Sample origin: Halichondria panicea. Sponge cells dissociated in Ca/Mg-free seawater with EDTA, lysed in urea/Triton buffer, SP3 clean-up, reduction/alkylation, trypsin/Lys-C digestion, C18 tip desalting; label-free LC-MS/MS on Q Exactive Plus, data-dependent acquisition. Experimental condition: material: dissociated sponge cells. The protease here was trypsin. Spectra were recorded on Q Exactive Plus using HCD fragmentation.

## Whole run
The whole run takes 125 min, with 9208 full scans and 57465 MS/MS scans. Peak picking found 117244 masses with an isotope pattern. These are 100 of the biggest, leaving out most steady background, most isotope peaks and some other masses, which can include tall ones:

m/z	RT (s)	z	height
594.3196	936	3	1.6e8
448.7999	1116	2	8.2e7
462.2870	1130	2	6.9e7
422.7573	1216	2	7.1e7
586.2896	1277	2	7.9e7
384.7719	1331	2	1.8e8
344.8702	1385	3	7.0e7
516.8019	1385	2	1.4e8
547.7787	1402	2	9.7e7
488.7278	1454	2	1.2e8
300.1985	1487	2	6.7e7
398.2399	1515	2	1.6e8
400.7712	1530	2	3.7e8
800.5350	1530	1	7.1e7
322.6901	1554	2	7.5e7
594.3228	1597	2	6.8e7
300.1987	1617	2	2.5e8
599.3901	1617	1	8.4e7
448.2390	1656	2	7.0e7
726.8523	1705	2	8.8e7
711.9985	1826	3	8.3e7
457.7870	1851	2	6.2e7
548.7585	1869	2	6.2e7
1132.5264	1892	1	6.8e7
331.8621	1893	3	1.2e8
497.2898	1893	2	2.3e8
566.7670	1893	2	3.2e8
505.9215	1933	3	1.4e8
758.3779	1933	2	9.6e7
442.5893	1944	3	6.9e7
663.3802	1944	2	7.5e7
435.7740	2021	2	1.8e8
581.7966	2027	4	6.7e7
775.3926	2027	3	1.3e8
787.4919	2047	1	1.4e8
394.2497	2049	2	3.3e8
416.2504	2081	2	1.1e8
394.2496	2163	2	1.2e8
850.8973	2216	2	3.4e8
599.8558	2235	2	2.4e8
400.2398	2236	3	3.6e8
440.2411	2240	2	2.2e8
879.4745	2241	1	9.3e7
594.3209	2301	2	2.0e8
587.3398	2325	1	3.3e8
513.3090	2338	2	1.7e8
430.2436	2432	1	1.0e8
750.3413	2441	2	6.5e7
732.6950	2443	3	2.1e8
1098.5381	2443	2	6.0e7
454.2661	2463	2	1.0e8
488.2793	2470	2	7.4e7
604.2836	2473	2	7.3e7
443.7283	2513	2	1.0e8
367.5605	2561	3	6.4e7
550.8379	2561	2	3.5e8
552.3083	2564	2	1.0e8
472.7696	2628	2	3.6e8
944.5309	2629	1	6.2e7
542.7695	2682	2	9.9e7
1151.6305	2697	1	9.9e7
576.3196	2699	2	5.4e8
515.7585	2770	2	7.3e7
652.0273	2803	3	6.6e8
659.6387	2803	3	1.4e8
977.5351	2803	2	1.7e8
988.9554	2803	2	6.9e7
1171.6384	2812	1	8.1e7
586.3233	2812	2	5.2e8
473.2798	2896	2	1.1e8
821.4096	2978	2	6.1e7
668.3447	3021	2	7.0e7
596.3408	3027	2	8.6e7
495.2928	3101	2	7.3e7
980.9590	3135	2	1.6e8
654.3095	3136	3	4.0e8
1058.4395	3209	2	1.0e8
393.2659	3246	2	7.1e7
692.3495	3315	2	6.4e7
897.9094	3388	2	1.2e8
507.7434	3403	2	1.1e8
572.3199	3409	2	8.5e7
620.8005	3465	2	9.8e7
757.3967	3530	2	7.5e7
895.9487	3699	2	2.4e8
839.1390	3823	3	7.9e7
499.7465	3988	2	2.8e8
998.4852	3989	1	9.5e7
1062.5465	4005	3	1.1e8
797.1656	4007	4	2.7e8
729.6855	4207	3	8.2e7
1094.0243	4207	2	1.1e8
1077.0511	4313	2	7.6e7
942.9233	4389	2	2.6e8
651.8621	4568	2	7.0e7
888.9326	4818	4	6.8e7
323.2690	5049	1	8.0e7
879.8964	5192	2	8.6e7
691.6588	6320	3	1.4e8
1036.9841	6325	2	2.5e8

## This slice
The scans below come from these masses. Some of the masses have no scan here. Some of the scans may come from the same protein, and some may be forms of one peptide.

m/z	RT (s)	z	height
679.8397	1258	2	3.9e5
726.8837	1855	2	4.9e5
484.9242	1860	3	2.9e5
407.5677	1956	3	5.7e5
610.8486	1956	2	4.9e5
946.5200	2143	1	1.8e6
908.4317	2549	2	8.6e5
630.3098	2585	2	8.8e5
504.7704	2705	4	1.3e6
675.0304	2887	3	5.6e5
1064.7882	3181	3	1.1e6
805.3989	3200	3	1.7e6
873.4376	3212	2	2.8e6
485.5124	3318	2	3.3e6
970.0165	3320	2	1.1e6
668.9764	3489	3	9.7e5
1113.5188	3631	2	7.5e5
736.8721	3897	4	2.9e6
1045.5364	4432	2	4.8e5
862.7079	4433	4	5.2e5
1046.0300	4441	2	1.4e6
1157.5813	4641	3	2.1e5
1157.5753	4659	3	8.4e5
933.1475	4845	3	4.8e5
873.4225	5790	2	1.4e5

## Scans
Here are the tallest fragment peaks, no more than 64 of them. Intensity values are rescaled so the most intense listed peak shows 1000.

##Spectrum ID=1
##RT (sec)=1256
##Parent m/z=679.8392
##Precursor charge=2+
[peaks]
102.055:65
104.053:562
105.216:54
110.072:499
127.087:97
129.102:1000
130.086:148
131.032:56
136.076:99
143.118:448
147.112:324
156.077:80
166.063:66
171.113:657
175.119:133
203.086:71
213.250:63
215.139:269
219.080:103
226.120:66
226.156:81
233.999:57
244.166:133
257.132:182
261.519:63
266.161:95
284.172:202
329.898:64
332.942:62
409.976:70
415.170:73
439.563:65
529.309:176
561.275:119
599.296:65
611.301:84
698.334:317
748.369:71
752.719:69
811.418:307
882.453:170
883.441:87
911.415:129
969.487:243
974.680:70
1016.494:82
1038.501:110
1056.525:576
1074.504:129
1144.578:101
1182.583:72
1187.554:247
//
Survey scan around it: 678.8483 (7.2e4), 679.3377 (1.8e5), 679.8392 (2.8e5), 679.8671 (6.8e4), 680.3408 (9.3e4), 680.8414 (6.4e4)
Candidate: VAMSSALHNYHK via the M+1 peak
Match probability: 0.99
Other contenders: none
Source protein: Putative piwi-1 (A0A2S1PRW5, Halichondria panicea)
Fragment ions:
- 129.102: y1-H2O
- 171.113: b2
- 1056.525: y9
- 104.053: imm. M
- 110.072: imm. H
- 143.118: a2
- 147.112: y1
- 698.334: y5
- 811.418: y6
- 1187.554: y10
- 969.487: y8
- 284.172: y2
- 882.453: y7
- 130.086: y1-NH3
- 1074.504: b10
- 561.275: y4
- 1038.501: y9-H2O
- 219.080: int. MS
- 136.076: imm. Y
- 266.161: y2-H2O
- 415.170: int. HNY
- 203.086: int. AM

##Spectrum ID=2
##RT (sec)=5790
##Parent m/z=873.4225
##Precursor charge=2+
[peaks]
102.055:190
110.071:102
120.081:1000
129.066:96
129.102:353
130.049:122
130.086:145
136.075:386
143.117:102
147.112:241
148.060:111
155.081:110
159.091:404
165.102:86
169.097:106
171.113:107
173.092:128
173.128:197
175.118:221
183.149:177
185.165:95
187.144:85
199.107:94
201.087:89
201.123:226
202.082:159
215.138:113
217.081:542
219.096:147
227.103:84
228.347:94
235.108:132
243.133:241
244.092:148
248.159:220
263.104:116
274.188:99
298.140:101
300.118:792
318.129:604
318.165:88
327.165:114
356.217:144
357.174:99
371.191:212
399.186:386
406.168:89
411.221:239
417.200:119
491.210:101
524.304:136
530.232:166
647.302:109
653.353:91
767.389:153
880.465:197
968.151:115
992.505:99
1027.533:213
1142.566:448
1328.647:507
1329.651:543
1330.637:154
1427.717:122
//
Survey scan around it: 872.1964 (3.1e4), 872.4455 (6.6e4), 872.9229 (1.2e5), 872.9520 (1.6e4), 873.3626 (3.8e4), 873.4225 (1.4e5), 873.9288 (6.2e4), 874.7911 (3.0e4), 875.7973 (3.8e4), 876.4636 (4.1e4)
Candidate: TDTVWDFLNELYTK via the M+1 peak
Match probability: 0.99
Other contenders: none
Source protein: Putative piwi-1 (A0A2S1PRW5, Halichondria panicea)
Fragment ions:
- 120.081: imm. F
- 300.118: b3-H2O
- 318.129: b3
- 1329.651: y10 M+1
- 217.081: b2
- 1328.647: y10
- 1142.566: y9
- 159.091: imm. W
- 136.075: imm. Y
- 399.186: b4-H2O
- 129.102: y1-H2O
- 147.112: y1
- 243.133: int. EL
- 411.221: y3
- 201.123: int. TV
- 248.159: y2
- 1027.533: y8
- 880.465: y7
- 173.128: int. TV-CO
- 102.055: imm. E
- 767.389: y6
- 244.092: int. NE
- 130.086: y1-NH3
- 524.304: y4
- 235.108: int. DF-CO
- 1427.717: y11
- 417.200: b4
- 263.104: int. DF
- 215.138: int. EL-CO
- 357.174: int. LNE
- 653.353: y5

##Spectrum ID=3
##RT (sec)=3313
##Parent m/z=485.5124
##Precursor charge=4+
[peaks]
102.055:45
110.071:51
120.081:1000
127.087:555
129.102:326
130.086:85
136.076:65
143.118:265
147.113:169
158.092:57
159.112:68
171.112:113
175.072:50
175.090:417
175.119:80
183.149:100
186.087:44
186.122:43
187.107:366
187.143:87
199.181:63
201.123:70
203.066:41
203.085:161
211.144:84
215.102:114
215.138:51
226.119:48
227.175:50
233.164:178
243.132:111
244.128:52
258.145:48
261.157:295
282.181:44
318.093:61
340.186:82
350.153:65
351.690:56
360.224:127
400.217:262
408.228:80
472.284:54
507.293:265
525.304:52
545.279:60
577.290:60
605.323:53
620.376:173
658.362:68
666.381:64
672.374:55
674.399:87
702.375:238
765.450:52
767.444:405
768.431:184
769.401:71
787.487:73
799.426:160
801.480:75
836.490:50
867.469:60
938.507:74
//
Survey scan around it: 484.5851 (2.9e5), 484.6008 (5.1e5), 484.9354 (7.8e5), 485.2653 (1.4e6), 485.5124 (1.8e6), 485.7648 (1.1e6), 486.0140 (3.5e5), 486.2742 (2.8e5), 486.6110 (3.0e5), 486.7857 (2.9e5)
Candidate: GKPLEFLDSDAVDKYIK via the M+1 peak
Match probability: 0.99
Other contenders: none
Source protein: Proteasome subunit alpha type (A0A3S8NUZ9, Halichondria panicea)
Fragment ions:
- 120.081: imm. F
- 767.444: b7-H2O
- 129.102: y1-H2O
- 507.293: b5-H2O
- 768.431: b7-NH3
- 147.113: y1
- 130.086: y1-NH3
- 340.186: int. PLE
- 136.076: imm. Y
- 666.381: y5
- 318.093: int. DSD
- 577.290: y10(2+)
- 672.374: b6
- 525.304: b5
- 765.450: y6
- 836.490: y7
- 102.055: imm. E
- 186.122: b2

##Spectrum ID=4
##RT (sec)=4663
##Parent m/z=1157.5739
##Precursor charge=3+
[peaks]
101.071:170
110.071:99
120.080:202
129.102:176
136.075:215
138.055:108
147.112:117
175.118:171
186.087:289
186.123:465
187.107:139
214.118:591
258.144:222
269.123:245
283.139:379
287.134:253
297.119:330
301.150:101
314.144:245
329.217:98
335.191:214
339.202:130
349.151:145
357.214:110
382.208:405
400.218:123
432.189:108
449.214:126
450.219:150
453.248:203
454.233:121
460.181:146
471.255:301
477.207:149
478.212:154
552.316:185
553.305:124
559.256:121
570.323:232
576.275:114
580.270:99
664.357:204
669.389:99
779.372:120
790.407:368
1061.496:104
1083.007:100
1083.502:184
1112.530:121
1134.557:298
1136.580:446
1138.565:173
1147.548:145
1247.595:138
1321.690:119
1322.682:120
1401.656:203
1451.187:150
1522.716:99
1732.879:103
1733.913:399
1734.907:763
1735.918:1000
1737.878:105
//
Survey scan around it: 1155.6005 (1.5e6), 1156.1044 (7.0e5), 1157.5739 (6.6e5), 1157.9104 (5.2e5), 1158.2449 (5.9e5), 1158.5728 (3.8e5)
Candidate: NVSVAVVGGGQDLVM[Oxidation]YEDDKVQ[Deamidated]PFLETLDSTK
Match probability: 0.45
Other contenders: NVSVAVVGGGQ[Deamidated]DLVM[Oxidation]YEDDKVQPFLETLDSTK (0.35); NVSVAVVGGGQDLVM[Oxidation]YEDDKVQPFLETLDSTK via the M+1 peak (0.10)
Deamidation and a 13C precursor both add about 1 Da.
Source protein: Proteasome subunit alpha type (A0A3Q8QF33, Halichondria panicea)
Fragment ions (top candidate):
- 214.118: b2
- 186.123: a2
- 382.208: b4-H2O
- 283.139: b3-H2O
- 471.255: b5
- 570.323: b6
- 258.144: int. SVA
- 136.075: imm. Y
- 335.191: y3
- 453.248: b5-H2O
- 1401.656: y25(2+)
- 120.080: imm. F
- 552.316: b6-H2O
- 129.102: y1-H2O
- 101.071: imm. Q
- 450.219: y4
- 1451.187: y26(2+)
- 400.218: b4
- 454.233: b5-NH3
- 147.112: y1
- 357.214: int. KVQ[Deamidated]
- 301.150: b3
- 669.389: b7

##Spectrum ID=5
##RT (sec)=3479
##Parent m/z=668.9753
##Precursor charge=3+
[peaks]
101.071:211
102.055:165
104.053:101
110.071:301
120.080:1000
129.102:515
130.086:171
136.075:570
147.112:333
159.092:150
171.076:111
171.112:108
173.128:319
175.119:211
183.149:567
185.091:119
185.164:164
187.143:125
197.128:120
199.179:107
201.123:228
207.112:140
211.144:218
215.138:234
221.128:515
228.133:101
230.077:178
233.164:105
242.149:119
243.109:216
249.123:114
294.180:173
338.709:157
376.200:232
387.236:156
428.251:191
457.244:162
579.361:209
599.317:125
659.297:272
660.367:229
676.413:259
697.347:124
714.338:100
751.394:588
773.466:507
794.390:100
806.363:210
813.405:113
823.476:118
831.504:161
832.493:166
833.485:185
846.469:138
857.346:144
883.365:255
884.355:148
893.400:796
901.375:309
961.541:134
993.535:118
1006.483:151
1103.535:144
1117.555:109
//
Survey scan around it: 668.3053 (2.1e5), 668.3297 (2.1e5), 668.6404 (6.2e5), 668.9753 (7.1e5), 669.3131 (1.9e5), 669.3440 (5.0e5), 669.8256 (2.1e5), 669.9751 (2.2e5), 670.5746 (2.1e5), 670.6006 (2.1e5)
Candidate: TFNQHDGTPISFSDYFK via the M+1 peak
Match probability: 0.99
Other contenders: none
Source protein: Putative piwi-1 (A0A2S1PRW5, Halichondria panicea)
Fragment ions:
- 120.080: imm. F
- 893.400: y7
- 136.075: imm. Y
- 129.102: y1-H2O
- 221.128: a2
- 147.112: y1
- 901.375: b8
- 110.071: imm. H
- 659.297: y5
- 883.365: b8-H2O
- 101.071: imm. Q
- 806.363: y6
- 294.180: y2
- 130.086: y1-NH3
- 457.244: y3
- 1006.483: y8
- 884.355: b8-NH3
- 1103.535: y9
- 249.123: b2

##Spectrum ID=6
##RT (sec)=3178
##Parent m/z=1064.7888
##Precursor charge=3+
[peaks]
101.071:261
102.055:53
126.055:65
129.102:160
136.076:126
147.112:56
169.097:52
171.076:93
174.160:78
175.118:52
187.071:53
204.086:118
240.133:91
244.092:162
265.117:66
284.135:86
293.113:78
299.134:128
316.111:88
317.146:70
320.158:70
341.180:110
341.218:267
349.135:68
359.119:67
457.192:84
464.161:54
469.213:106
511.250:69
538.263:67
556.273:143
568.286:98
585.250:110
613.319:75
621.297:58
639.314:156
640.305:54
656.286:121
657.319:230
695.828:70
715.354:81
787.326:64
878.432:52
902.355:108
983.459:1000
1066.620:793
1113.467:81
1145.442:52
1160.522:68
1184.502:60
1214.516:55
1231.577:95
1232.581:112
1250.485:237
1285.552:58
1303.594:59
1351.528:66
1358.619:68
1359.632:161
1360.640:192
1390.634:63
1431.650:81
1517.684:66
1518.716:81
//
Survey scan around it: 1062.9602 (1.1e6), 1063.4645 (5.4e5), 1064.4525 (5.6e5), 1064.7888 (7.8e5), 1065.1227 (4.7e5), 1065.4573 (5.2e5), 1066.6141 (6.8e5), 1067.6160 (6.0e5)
Candidate: STQPAATPAAAEASEGAEEATPTEEQAMDQDS via the M+1 peak
Match probability: 0.60
Other contenders: none
Source protein: Proteasome subunit alpha type (A0A3Q8QF33, Halichondria panicea), if the peptide is right
Fragment ions:
- 101.071: imm. Q
- 1250.485: y11
- 657.319: b7
- 639.314: b7-H2O
- 556.273: b6
- 299.134: b3-H2O
- 171.076: b2-H2O
- 317.146: b3
- 349.135: y3
- 538.263: b6-H2O
- 1351.528: y12
- 464.161: y4
- 102.055: imm. E
- 878.432: b10-H2O

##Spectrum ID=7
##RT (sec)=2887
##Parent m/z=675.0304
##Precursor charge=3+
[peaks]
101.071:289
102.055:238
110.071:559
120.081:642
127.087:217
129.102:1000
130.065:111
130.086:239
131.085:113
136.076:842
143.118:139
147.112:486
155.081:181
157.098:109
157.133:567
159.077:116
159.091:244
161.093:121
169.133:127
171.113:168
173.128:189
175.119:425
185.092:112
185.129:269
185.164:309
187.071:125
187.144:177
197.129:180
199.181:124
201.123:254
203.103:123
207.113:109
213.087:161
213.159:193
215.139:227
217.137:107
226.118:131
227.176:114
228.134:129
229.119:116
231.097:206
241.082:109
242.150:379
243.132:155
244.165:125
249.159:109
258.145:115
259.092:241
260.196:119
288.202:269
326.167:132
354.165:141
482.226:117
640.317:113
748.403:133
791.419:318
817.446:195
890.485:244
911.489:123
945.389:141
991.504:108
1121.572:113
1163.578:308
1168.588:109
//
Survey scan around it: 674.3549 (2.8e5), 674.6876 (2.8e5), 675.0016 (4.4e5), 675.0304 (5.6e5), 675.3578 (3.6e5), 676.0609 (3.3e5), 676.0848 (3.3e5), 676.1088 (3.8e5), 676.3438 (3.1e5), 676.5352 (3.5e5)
Candidate: EELQLLQEQGSHVGEVVK via the M+1 peak
Match probability: 0.70
Other contenders: none
Source protein: 26S proteasome regulatory subunit 8 (A0A3S8NV44, Halichondria panicea), if the peptide is right
Fragment ions:
- 129.102: y1-H2O
- 110.071: imm. H
- 147.112: y1
- 101.071: imm. Q
- 259.092: b2
- 130.086: y1-NH3
- 102.055: a1
- 231.097: a2
- 173.128: y3(2+)
- 354.165: b3-H2O
- 911.489: y9
- 482.226: b4-H2O
- 640.317: y12-NH3(2+)
- 1168.588: b10
- 241.082: b2-H2O

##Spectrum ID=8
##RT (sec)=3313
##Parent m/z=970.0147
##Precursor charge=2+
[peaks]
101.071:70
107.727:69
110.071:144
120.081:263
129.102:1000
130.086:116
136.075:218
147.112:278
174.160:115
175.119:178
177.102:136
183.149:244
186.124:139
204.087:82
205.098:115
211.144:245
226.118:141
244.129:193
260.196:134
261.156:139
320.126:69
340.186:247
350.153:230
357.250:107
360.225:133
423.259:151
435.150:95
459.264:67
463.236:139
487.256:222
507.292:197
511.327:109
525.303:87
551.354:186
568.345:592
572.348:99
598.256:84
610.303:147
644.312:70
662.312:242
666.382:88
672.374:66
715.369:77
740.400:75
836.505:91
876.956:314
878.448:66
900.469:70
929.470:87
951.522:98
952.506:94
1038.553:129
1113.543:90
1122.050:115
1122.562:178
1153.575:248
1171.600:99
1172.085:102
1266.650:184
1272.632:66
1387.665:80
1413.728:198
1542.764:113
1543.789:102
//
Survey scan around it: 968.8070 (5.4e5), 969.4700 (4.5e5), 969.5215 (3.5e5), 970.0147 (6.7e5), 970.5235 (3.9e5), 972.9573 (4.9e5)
Candidate: GKPLEFLDSDAVDKYIK via the M+1 peak
Match probability: 0.99
Other contenders: none
Source protein: Proteasome subunit alpha type (A0A3S8NUZ9, Halichondria panicea)
Fragment ions:
- 129.102: y1-H2O
- 876.956: y15(2+)
- 147.112: y1
- 120.081: imm. F
- 1153.575: y10
- 340.186: int. PLE
- 487.256: int. PLEF
- 136.075: imm. Y
- 1413.728: y12
- 507.292: b5-H2O
- 551.354: y4
- 1266.650: y11
- 423.259: y3
- 186.124: b2
- 260.196: y2
- 1038.553: y9
- 130.086: y1-NH3
- 1542.764: y13
- 951.522: y8
- 666.382: y5
- 525.303: b5
- 1387.665: b13
- 715.369: int. PLEFLD
- 900.469: b8
- 1272.632: b12
- 672.374: b6

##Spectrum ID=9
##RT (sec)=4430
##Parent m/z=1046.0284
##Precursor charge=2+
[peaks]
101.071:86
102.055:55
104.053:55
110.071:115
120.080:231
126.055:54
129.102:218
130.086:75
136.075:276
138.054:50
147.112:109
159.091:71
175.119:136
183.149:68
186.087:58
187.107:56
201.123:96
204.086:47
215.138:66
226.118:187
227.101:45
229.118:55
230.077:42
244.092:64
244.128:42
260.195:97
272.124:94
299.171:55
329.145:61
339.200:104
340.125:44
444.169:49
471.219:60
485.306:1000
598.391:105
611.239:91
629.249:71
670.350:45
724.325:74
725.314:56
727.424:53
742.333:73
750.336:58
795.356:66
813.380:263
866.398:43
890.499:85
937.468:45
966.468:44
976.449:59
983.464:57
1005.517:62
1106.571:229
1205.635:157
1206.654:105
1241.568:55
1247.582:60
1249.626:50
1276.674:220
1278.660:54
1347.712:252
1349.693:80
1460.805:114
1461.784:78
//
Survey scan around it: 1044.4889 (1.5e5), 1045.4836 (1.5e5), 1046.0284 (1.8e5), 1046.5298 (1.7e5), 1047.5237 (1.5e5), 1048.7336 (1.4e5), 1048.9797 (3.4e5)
Candidate: DGVGDGQLAAVTDYEIPQIK via the M+2 peak
Match probability: 0.99
Other contenders: none
Source protein: Putative piwi-1 (A0A2S1PRW5, Halichondria panicea)
Fragment ions:
- 485.306: y4
- 136.075: imm. Y
- 813.380: b9
- 1347.712: y12
- 1106.571: y9
- 1276.674: y11
- 129.102: y1-H2O
- 226.118: int. PQ
- 1205.635: y10
- 1460.805: y13
- 147.112: y1
- 598.391: y5
- 339.200: int. IPQ
- 260.195: y2
- 201.123: int. VT
- 272.124: b3
- 611.239: b7-H2O
- 101.071: imm. Q
- 890.499: y7
- 130.086: y1-NH3
- 724.325: b8-H2O
- 742.333: b8
- 629.249: b7
- 795.356: b9-H2O
- 1005.517: y8
- 329.145: b4
- 186.087: int. GQ
- 983.464: b11
- 725.314: b8-NH3
- 299.171: int. GQL
- 102.055: imm. E
- 727.424: y6
- 444.169: b5
- 866.398: b10-H2O
- 230.077: int. GDG
- 244.128: a3

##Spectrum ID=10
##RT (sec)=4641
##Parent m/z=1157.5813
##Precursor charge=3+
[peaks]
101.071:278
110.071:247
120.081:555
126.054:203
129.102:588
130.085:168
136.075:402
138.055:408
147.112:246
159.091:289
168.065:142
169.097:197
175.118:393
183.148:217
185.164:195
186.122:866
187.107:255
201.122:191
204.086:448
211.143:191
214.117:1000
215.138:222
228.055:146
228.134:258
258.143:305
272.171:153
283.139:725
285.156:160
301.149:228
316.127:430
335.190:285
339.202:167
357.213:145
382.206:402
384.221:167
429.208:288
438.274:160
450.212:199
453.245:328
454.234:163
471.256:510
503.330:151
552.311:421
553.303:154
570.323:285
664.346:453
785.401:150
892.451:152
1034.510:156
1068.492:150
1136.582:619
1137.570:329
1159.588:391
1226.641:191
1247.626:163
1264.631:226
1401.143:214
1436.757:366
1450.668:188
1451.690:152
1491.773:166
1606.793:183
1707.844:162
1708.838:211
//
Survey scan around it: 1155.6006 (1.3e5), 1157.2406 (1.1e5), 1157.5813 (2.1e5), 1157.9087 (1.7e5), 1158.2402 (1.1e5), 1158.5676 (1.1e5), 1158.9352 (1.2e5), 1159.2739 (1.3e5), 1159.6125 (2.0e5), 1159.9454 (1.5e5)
Candidate: NVSVAVVGGGQDLVM[Oxidation]YEDDKVQPFLETLDSTK via the M+1 peak
Match probability: 0.90
Other contenders: none
Source protein: Proteasome subunit alpha type (A0A3Q8QF33, Halichondria panicea)
Fragment ions:
- 214.117: b2
- 186.122: a2
- 283.139: b3-H2O
- 129.102: y1-H2O
- 120.081: imm. F
- 471.256: b5
- 664.346: y6
- 552.311: b6-H2O
- 382.206: b4-H2O
- 136.075: imm. Y
- 453.245: b5-H2O
- 258.143: int. SVA
- 159.091: y3-H2O(2+)
- 335.190: y3
- 570.323: b6
- 101.071: imm. Q
- 228.134: int. VQ
- 187.107: int. VS
- 147.112: y1
- 301.149: b3
- 215.138: int. TL
- 1401.143: y25(2+)
- 450.212: y4
- 169.097: int. VS-H2O
- 1450.668: y26(2+)
- 130.085: y1-NH3
- 454.234: b5-NH3
- 553.303: b6-NH3
- 357.213: int. VSVA

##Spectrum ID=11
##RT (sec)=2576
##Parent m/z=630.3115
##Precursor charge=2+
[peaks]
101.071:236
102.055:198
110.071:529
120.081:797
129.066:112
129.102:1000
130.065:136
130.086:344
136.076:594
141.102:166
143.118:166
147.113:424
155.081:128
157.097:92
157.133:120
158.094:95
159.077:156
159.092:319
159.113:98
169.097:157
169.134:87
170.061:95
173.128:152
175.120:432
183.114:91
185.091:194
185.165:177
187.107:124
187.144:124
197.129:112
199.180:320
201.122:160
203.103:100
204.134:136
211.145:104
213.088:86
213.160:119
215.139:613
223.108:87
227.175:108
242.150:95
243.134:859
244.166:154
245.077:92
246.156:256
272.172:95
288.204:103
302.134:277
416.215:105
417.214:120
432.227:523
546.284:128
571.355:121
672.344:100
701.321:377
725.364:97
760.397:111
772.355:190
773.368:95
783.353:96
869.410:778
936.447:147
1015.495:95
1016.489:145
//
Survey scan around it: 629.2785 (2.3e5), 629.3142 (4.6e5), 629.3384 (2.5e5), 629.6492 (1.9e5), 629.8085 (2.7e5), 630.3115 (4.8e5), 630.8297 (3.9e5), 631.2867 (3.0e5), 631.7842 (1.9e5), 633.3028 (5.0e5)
Candidate: IEFPAPNEDAR via the M+1 peak
Match probability: 0.99
Other contenders: none
Source protein: 26S proteasome regulatory subunit 8 (A0A3S8NV44, Halichondria panicea)
Fragment ions:
- 243.134: b2
- 120.081: imm. F
- 869.410: y8
- 215.139: a2
- 175.120: y1
- 701.321: y6
- 246.156: y2
- 102.055: imm. E
- 772.355: y7
- 1016.489: y9
- 158.094: y1-NH3

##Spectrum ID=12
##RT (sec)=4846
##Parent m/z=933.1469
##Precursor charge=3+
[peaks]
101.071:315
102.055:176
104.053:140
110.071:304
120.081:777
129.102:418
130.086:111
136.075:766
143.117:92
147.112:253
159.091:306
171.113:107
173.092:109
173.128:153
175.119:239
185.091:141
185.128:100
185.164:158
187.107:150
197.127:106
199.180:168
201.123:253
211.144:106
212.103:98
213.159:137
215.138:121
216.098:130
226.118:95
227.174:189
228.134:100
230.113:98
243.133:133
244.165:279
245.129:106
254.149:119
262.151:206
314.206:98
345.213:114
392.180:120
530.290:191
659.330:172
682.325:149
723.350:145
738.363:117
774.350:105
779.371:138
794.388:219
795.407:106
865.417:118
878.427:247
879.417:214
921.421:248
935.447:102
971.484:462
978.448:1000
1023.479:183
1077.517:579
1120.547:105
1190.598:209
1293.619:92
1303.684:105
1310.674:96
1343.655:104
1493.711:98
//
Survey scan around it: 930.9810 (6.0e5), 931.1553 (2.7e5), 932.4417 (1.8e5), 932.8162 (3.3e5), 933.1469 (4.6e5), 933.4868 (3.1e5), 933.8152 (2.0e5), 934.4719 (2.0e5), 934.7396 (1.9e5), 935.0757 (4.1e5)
Candidate: YTQSN[Deamidated]GARPFGISLLIVGFDEGQTPK via the M+1 peak
Match probability: 0.85
Other contenders: none
Source protein: Proteasome subunit alpha type (A0A3S8NUZ9, Halichondria panicea)
Fragment ions:
- 978.448: y9
- 120.081: imm. F
- 136.075: imm. Y
- 1077.517: y10
- 129.102: y1-H2O
- 101.071: imm. Q
- 244.165: y2
- 147.112: y1
- 201.123: int. IS
- 921.421: y8
- 1190.598: y11
- 530.290: y5
- 227.174: int. LL
- 102.055: imm. E
- 659.330: y6
- 199.180: int. LL-CO
- 185.164: int. IV-CO
- 173.128: int. IS-CO
- 682.325: b13-NH3(2+)
- 213.159: int. IV
- 216.098: int. QS
- 738.363: b14-H2O(2+)
- 345.213: y3
- 130.086: y1-NH3
- 171.113: int. GI
- 245.129: int. PF
- 795.407: b15-NH3(2+)
- 1303.684: y12
- 774.350: y7
- 228.134: y4-H2O(2+)
- 314.206: int. ISL
- 1493.711: b14
- 212.103: int. TQ-H2O
- 230.113: int. TQ
- 143.117: int. GI-CO
- 1293.619: b12

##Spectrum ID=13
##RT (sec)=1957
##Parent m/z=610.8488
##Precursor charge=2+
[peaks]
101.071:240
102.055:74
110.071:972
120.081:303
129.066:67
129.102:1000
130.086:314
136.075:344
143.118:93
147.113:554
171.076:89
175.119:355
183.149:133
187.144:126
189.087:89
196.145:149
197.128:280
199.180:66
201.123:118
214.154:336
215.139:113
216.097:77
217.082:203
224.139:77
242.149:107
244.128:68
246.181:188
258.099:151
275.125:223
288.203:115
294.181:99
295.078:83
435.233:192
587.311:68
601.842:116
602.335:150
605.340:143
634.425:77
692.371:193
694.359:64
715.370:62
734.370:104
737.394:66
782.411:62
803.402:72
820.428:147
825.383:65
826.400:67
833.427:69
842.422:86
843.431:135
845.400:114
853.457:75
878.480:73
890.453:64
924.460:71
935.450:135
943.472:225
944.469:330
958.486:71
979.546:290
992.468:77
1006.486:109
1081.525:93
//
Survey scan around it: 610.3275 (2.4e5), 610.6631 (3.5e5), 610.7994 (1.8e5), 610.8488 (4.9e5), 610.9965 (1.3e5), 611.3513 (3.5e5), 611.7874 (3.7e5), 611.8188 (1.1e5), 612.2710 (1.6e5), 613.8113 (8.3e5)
Candidate: QLTEDKFIVK
Match probability: 0.99
Other contenders: none
Source protein: 26S proteasome regulatory subunit 10B (A0A3S8NV04, Halichondria panicea)
Fragment ions:
- 129.102: y1-H2O
- 147.113: y1
- 214.154: a2
- 130.086: y1-NH3
- 120.081: imm. F
- 979.546: y8
- 101.071: a1
- 246.181: y2
- 602.335: prec-NH3(2+)
- 601.842: prec-H2O(2+)
- 845.400: b7-NH3
- 242.149: b2
- 634.425: y5
- 224.139: b2-H2O
- 102.055: imm. E
- 958.486: b8-NH3

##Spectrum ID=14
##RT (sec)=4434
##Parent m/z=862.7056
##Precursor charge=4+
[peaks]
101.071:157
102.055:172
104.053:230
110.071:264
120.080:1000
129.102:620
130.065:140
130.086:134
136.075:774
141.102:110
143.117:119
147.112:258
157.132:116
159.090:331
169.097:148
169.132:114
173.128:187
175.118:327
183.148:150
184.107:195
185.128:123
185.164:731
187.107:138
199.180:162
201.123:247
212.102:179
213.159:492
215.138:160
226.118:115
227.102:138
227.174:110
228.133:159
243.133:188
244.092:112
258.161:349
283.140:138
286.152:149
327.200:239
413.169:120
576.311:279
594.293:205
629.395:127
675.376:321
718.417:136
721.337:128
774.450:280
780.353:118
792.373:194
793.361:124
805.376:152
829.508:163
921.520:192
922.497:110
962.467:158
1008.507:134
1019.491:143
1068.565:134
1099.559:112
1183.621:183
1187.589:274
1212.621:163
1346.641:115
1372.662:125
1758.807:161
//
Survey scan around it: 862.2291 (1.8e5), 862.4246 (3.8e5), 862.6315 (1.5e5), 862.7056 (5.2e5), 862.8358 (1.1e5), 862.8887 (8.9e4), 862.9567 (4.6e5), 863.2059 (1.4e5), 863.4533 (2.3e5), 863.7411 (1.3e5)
Candidate: LVNPPPGTVIDDKITKPEWYDFFVVSQSVR via the M+1 peak
Match probability: 0.90
Other contenders: none
Source protein: Putative piwi-1 (A0A2S1PRW5, Halichondria panicea)
Fragment ions:
- 120.080: imm. F
- 136.075: imm. Y
- 185.164: a2
- 213.159: b2
- 159.090: imm. W
- 175.118: y1
- 675.376: b7
- 774.450: y7
- 576.311: y5
- 327.200: b3
- 921.520: y8
- 1183.621: y10
- 102.055: imm. E
- 101.071: imm. Q
- 1008.507: y26(3+)
- 1068.565: y9

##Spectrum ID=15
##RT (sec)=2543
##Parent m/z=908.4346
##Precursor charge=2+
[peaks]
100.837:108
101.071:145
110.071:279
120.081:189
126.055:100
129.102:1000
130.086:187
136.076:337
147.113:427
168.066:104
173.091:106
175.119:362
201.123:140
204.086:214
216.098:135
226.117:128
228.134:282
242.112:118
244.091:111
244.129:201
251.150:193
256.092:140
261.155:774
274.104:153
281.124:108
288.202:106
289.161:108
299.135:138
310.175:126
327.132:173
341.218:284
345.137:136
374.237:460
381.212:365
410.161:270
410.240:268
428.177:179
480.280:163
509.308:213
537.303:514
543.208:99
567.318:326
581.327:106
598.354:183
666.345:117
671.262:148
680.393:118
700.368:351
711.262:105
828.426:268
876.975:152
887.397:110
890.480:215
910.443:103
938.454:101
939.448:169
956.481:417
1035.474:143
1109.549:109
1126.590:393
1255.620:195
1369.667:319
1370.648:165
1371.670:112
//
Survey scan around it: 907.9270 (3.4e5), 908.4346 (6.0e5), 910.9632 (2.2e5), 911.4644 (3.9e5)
Candidate: EGSATNEGIQQYYINK via the M+1 peak
Match probability: 0.99
Other contenders: none
Source protein: 26S proteasome regulatory subunit 8 (A0A3S8NV44, Halichondria panicea)
Fragment ions:
- 129.102: y1-H2O
- 261.155: y2
- 537.303: y4
- 374.237: y3
- 147.113: y1
- 956.481: y7
- 1126.590: y9
- 700.368: y5
- 136.076: imm. Y
- 1369.667: y11
- 228.134: int. IN
- 828.426: y6
- 244.129: y2-NH3
- 1255.620: y10
- 130.086: y1-NH3
- 428.177: b5-H2O
- 327.132: b4-H2O
- 939.448: y7-NH3
- 274.104: b3
- 671.262: b7-H2O
- 101.071: imm. Q
- 256.092: b3-H2O
- 345.137: b4
- 216.098: int. TN
- 244.091: int. NE
- 1109.549: y9-NH3
- 173.091: int. AT
- 543.208: b6-NH3

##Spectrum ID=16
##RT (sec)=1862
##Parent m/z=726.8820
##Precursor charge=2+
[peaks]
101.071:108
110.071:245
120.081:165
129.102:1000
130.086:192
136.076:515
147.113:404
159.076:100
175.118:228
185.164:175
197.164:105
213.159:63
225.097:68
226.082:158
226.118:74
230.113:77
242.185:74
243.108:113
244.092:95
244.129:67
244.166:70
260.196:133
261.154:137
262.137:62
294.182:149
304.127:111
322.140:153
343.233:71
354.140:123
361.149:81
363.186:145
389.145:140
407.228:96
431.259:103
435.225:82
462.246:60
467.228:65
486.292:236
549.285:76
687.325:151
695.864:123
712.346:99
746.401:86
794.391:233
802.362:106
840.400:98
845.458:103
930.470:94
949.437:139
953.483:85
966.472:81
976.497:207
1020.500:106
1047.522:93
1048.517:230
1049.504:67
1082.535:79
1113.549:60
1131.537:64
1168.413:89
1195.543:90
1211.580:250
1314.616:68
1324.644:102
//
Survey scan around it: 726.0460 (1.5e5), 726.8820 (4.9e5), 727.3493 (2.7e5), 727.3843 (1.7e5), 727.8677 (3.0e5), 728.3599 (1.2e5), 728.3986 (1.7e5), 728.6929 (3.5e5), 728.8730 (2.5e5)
Candidate: KIEELQYSVSEK
Match probability: 0.99
Other contenders: none
Source protein: 26S proteasome regulatory subunit 8 (A0A3S8NV44, Halichondria panicea)
Fragment ions:
- 129.102: y1-H2O
- 136.076: imm. Y
- 147.113: y1
- 1211.580: y10
- 130.086: y1-NH3
- 363.186: y3
- 101.071: imm. Q
- 1324.644: y11
- 712.346: y6
- 840.400: y7
- 953.483: y8
- 1082.535: y9
- 549.285: y5
- 242.185: b2
- 343.233: a3

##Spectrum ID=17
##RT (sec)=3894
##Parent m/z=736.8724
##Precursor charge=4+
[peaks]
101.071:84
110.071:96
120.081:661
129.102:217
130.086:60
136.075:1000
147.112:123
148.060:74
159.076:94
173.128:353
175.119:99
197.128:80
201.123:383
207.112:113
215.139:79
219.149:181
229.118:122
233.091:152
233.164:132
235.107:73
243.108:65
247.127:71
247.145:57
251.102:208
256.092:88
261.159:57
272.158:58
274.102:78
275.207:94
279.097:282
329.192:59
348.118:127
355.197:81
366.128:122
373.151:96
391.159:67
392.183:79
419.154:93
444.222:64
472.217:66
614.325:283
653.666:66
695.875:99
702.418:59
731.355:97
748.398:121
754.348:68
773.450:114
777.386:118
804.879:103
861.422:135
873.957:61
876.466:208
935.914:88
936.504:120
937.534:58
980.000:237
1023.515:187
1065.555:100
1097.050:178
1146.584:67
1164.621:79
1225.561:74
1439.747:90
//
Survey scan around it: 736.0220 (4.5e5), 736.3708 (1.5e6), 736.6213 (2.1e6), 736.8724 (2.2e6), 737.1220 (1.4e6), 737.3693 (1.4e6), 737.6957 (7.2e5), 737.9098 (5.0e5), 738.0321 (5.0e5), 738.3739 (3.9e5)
Candidate: YDSALTVFSPDGHLFQVEYAQEAVKK via the M+2 peak
Match probability: 0.99
Other contenders: none
Source protein: Proteasome subunit alpha type (A0A3S8NUZ9, Halichondria panicea)
Fragment ions:
- 136.075: imm. Y
- 120.081: imm. F
- 201.123: int. TV
- 173.128: int. TV-CO
- 279.097: b2
- 980.000: y17(2+)
- 129.102: y1-H2O
- 251.102: a2
- 1023.515: y18(2+)
- 219.149: int. VF-CO
- 1097.050: y19(2+)
- 233.164: int. LF-CO
- 348.118: b3-H2O
- 147.112: y1
- 229.118: int. VE
- 366.128: b3
- 936.504: y8
- 773.450: y7
- 207.112: int. FS-CO
- 1065.555: y9
- 110.071: imm. H
- 275.207: y2
- 159.076: int. SA
- 419.154: b4-H2O
- 1439.747: y12
- 256.092: int. DSA-H2O
- 101.071: imm. Q
- 197.128: int. LT-H2O
- 392.183: int. VEY
- 215.139: int. LT
- 1164.621: y10
- 274.102: int. DSA
- 235.107: int. FS
- 1146.584: y20(2+)
- 653.666: y17(3+)
- 873.957: y15(2+)
- 130.086: y1-NH3
- 702.418: y6
- 272.158: int. SAL
- 247.145: int. VF
- 261.159: int. LF

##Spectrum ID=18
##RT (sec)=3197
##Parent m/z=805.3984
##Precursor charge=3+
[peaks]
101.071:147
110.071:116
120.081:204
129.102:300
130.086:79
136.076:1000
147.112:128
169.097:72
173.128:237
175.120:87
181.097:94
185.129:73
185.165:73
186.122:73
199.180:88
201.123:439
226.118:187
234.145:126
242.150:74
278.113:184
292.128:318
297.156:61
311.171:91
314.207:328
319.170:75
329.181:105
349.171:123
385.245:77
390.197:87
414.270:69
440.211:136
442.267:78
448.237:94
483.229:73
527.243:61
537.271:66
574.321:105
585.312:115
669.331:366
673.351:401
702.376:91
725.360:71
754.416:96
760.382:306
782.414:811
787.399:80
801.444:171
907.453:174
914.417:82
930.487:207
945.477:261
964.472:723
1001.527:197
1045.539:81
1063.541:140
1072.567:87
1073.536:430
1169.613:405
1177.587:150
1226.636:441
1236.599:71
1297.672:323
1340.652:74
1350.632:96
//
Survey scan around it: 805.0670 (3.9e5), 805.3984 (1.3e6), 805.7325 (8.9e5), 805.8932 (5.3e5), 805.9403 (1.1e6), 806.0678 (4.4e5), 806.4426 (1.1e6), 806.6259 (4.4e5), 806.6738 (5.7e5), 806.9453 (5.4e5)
Candidate: NRPDSVIYQYNVGFSPQVDSK via the M+1 peak
Match probability: 0.99
Other contenders: none
Source protein: Putative piwi-1 (A0A2S1PRW5, Halichondria panicea)
Fragment ions:
- 136.076: imm. Y
- 782.414: b7
- 964.472: y9
- 1073.536: b9
- 673.351: y6
- 669.331: b6
- 292.128: int. YQ
- 760.382: y7
- 129.102: y1-H2O
- 945.477: b8
- 120.081: imm. F
- 226.118: int. PQ
- 278.113: int. YN
- 907.453: y8
- 1177.587: y11
- 101.071: imm. Q
- 1063.541: y10
- 440.211: int. PQVD
- 147.112: y1
- 234.145: y2
- 349.171: y3
- 754.416: a7
- 1350.632: b11
- 448.237: y4
- 1045.539: y10-H2O
- 130.086: y1-NH3
- 1340.652: y12
- 483.229: b4
- 1236.599: b10
- 725.360: b12(2+)
- 537.271: b9(2+)
- 527.243: int. PQVDS

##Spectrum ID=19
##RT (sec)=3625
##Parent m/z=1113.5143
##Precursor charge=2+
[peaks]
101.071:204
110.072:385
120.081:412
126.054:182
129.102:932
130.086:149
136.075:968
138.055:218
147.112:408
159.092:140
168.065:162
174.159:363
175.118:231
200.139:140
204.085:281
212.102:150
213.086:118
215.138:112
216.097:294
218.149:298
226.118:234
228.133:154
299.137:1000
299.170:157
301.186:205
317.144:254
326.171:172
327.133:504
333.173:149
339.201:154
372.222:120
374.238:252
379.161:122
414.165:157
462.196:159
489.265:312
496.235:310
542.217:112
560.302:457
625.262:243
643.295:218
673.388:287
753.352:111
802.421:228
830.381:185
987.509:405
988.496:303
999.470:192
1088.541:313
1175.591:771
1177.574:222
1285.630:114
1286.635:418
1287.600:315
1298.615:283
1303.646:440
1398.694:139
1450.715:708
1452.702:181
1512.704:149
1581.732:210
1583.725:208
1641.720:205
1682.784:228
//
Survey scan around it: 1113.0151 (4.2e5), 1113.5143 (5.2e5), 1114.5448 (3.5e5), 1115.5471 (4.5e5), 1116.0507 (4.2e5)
Candidate: YYSQTMFQSTGQELADNLK via the M+2 peak
Match probability: 0.99
Other contenders: none
Source protein: Putative piwi-1 (A0A2S1PRW5, Halichondria panicea)
Fragment ions:
- 299.137: a2
- 136.075: imm. Y
- 129.102: y1-H2O
- 1175.591: y11
- 1450.715: y13
- 327.133: b2
- 560.302: y5
- 1303.646: y12
- 1286.635: y12-NH3
- 120.081: imm. F
- 147.112: y1
- 987.509: y9
- 1088.541: y10
- 489.265: y4
- 216.097: int. SQ
- 673.388: y6
- 317.144: int. SQT
- 374.238: y3
- 625.262: b5-H2O
- 1682.784: y15
- 802.421: y7
- 1581.732: y14
- 101.071: imm. Q
- 414.165: b3
- 228.133: int. NL
- 130.086: y1-NH3
- 200.139: int. NL-CO
- 379.161: int. YSQ
- 1285.630: y12-H2O
- 542.217: b4

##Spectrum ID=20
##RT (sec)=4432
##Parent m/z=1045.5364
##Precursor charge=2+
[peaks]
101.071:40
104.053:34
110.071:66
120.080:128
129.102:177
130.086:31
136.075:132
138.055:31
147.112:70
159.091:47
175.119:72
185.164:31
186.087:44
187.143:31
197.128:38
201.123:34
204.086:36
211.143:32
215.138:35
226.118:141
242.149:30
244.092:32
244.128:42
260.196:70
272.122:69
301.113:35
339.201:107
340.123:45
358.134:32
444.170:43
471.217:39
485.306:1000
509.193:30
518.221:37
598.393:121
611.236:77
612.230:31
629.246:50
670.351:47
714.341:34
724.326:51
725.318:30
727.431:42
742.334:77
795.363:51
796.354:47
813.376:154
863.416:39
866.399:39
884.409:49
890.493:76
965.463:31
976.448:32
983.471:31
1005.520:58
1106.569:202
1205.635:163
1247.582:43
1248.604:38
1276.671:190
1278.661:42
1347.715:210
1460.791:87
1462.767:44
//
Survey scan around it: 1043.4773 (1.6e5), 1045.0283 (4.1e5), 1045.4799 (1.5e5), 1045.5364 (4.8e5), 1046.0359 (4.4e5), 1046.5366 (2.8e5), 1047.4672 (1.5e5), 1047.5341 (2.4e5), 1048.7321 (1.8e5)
Candidate: DGVGDGQLAAVTDYEIPQIK via the M+1 peak
Match probability: 0.90
Other contenders: none
Source protein: Putative piwi-1 (A0A2S1PRW5, Halichondria panicea)
Fragment ions:
- 485.306: y4
- 1347.715: y12
- 1106.569: y9
- 1276.671: y11
- 129.102: y1-H2O
- 1205.635: y10
- 813.376: b9
- 226.118: int. PQ
- 136.075: imm. Y
- 598.393: y5
- 339.201: int. IPQ
- 1460.791: y13
- 742.334: b8
- 611.236: b7-H2O
- 890.493: y7
- 147.112: y1
- 260.196: y2
- 272.122: b3
- 1005.520: y8
- 724.326: b8-H2O
- 795.363: b9-H2O
- 629.246: b7
- 884.409: b10
- 186.087: int. GQ
- 444.170: b5
- 244.128: a3
- 727.431: y6
- 101.071: imm. Q
- 866.399: b10-H2O
- 301.113: int. DGQ
- 201.123: int. VT
- 714.341: a8
- 211.143: int. IP
- 358.134: int. GDGQ
- 983.471: b11
- 130.086: y1-NH3
- 965.463: b11-H2O
- 242.149: int. QL

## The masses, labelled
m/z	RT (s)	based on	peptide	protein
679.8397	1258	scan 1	VAMSSALHNYHK via the M+1 peak	Putative piwi-1 (A0A2S1PRW5)
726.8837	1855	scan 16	KIEELQYSVSEK	26S proteasome regulatory subunit 8 (A0A3S8NV44)
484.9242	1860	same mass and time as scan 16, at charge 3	KIEELQYSVSEK	26S proteasome regulatory subunit 8 (A0A3S8NV44)
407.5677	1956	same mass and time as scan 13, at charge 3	QLTEDKFIVK	26S proteasome regulatory subunit 10B (A0A3S8NV04)
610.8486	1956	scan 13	QLTEDKFIVK	26S proteasome regulatory subunit 10B (A0A3S8NV04)
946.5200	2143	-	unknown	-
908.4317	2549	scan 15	EGSATNEGIQQYYINK via the M+1 peak	26S proteasome regulatory subunit 8 (A0A3S8NV44)
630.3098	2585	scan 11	IEFPAPNEDAR via the M+1 peak	26S proteasome regulatory subunit 8 (A0A3S8NV44)
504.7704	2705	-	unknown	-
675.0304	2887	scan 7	EELQLLQEQGSHVGEVVK via the M+1 peak (uncertain)	26S proteasome regulatory subunit 8 (A0A3S8NV44), if the peptide is right
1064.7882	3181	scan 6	STQPAATPAAAEASEGAEEATPTEEQAMDQDS via the M+1 peak (uncertain)	Proteasome subunit alpha type (A0A3Q8QF33), if the peptide is right
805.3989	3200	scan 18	NRPDSVIYQYNVGFSPQVDSK via the M+1 peak	Putative piwi-1 (A0A2S1PRW5)
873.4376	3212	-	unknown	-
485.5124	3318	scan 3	GKPLEFLDSDAVDKYIK via the M+1 peak	Proteasome subunit alpha type (A0A3S8NUZ9)
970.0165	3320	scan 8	GKPLEFLDSDAVDKYIK via the M+1 peak	Proteasome subunit alpha type (A0A3S8NUZ9)
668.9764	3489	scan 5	TFNQHDGTPISFSDYFK via the M+1 peak	Putative piwi-1 (A0A2S1PRW5)
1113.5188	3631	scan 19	YYSQTMFQSTGQELADNLK via the M+2 peak	Putative piwi-1 (A0A2S1PRW5)
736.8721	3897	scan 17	YDSALTVFSPDGHLFQVEYAQEAVKK via the M+2 peak	Proteasome subunit alpha type (A0A3S8NUZ9)
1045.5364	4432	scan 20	DGVGDGQLAAVTDYEIPQIK via the M+1 peak	Putative piwi-1 (A0A2S1PRW5)
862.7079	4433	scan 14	LVNPPPGTVIDDKITKPEWYDFFVVSQSVR via the M+1 peak	Putative piwi-1 (A0A2S1PRW5)
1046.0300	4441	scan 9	DGVGDGQLAAVTDYEIPQIK via the M+2 peak	Putative piwi-1 (A0A2S1PRW5)
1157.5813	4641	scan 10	NVSVAVVGGGQDLVM[Oxidation]YEDDKVQPFLETLDSTK via the M+1 peak	Proteasome subunit alpha type (A0A3Q8QF33)
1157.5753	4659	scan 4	NVSVAVVGGGQDLVM[Oxidation]YEDDKVQ[Deamidated]PFLETLDSTK (uncertain)	Proteasome subunit alpha type (A0A3Q8QF33)
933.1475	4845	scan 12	YTQSN[Deamidated]GARPFGISLLIVGFDEGQTPK via the M+1 peak	Proteasome subunit alpha type (A0A3S8NUZ9)
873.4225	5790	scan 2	TDTVWDFLNELYTK via the M+1 peak	Putative piwi-1 (A0A2S1PRW5)

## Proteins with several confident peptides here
- Scans 1, 2, 5, 9, 14, 18, 19 and 20: 7 peptides of Putative piwi-1 (A0A2S1PRW5, Halichondria panicea). These scans cover residues 143-163, 296-309, 351-367, 686-716, 730-749 and 785-814 of its 890 residues.
- Scans 3, 8, 12 and 17: 3 peptides of Proteasome subunit alpha type (A0A3S8NUZ9, Halichondria panicea). These scans cover residues 5-30, 120-145 and 216-232 of its 255 residues.
- Scans 11, 15 and 16: 3 peptides of 26S proteasome regulatory subunit 8 (A0A3S8NV44, Halichondria panicea). These scans cover residues 9-35 and 312-322 of its 403 residues. Scan 7 may belong here too.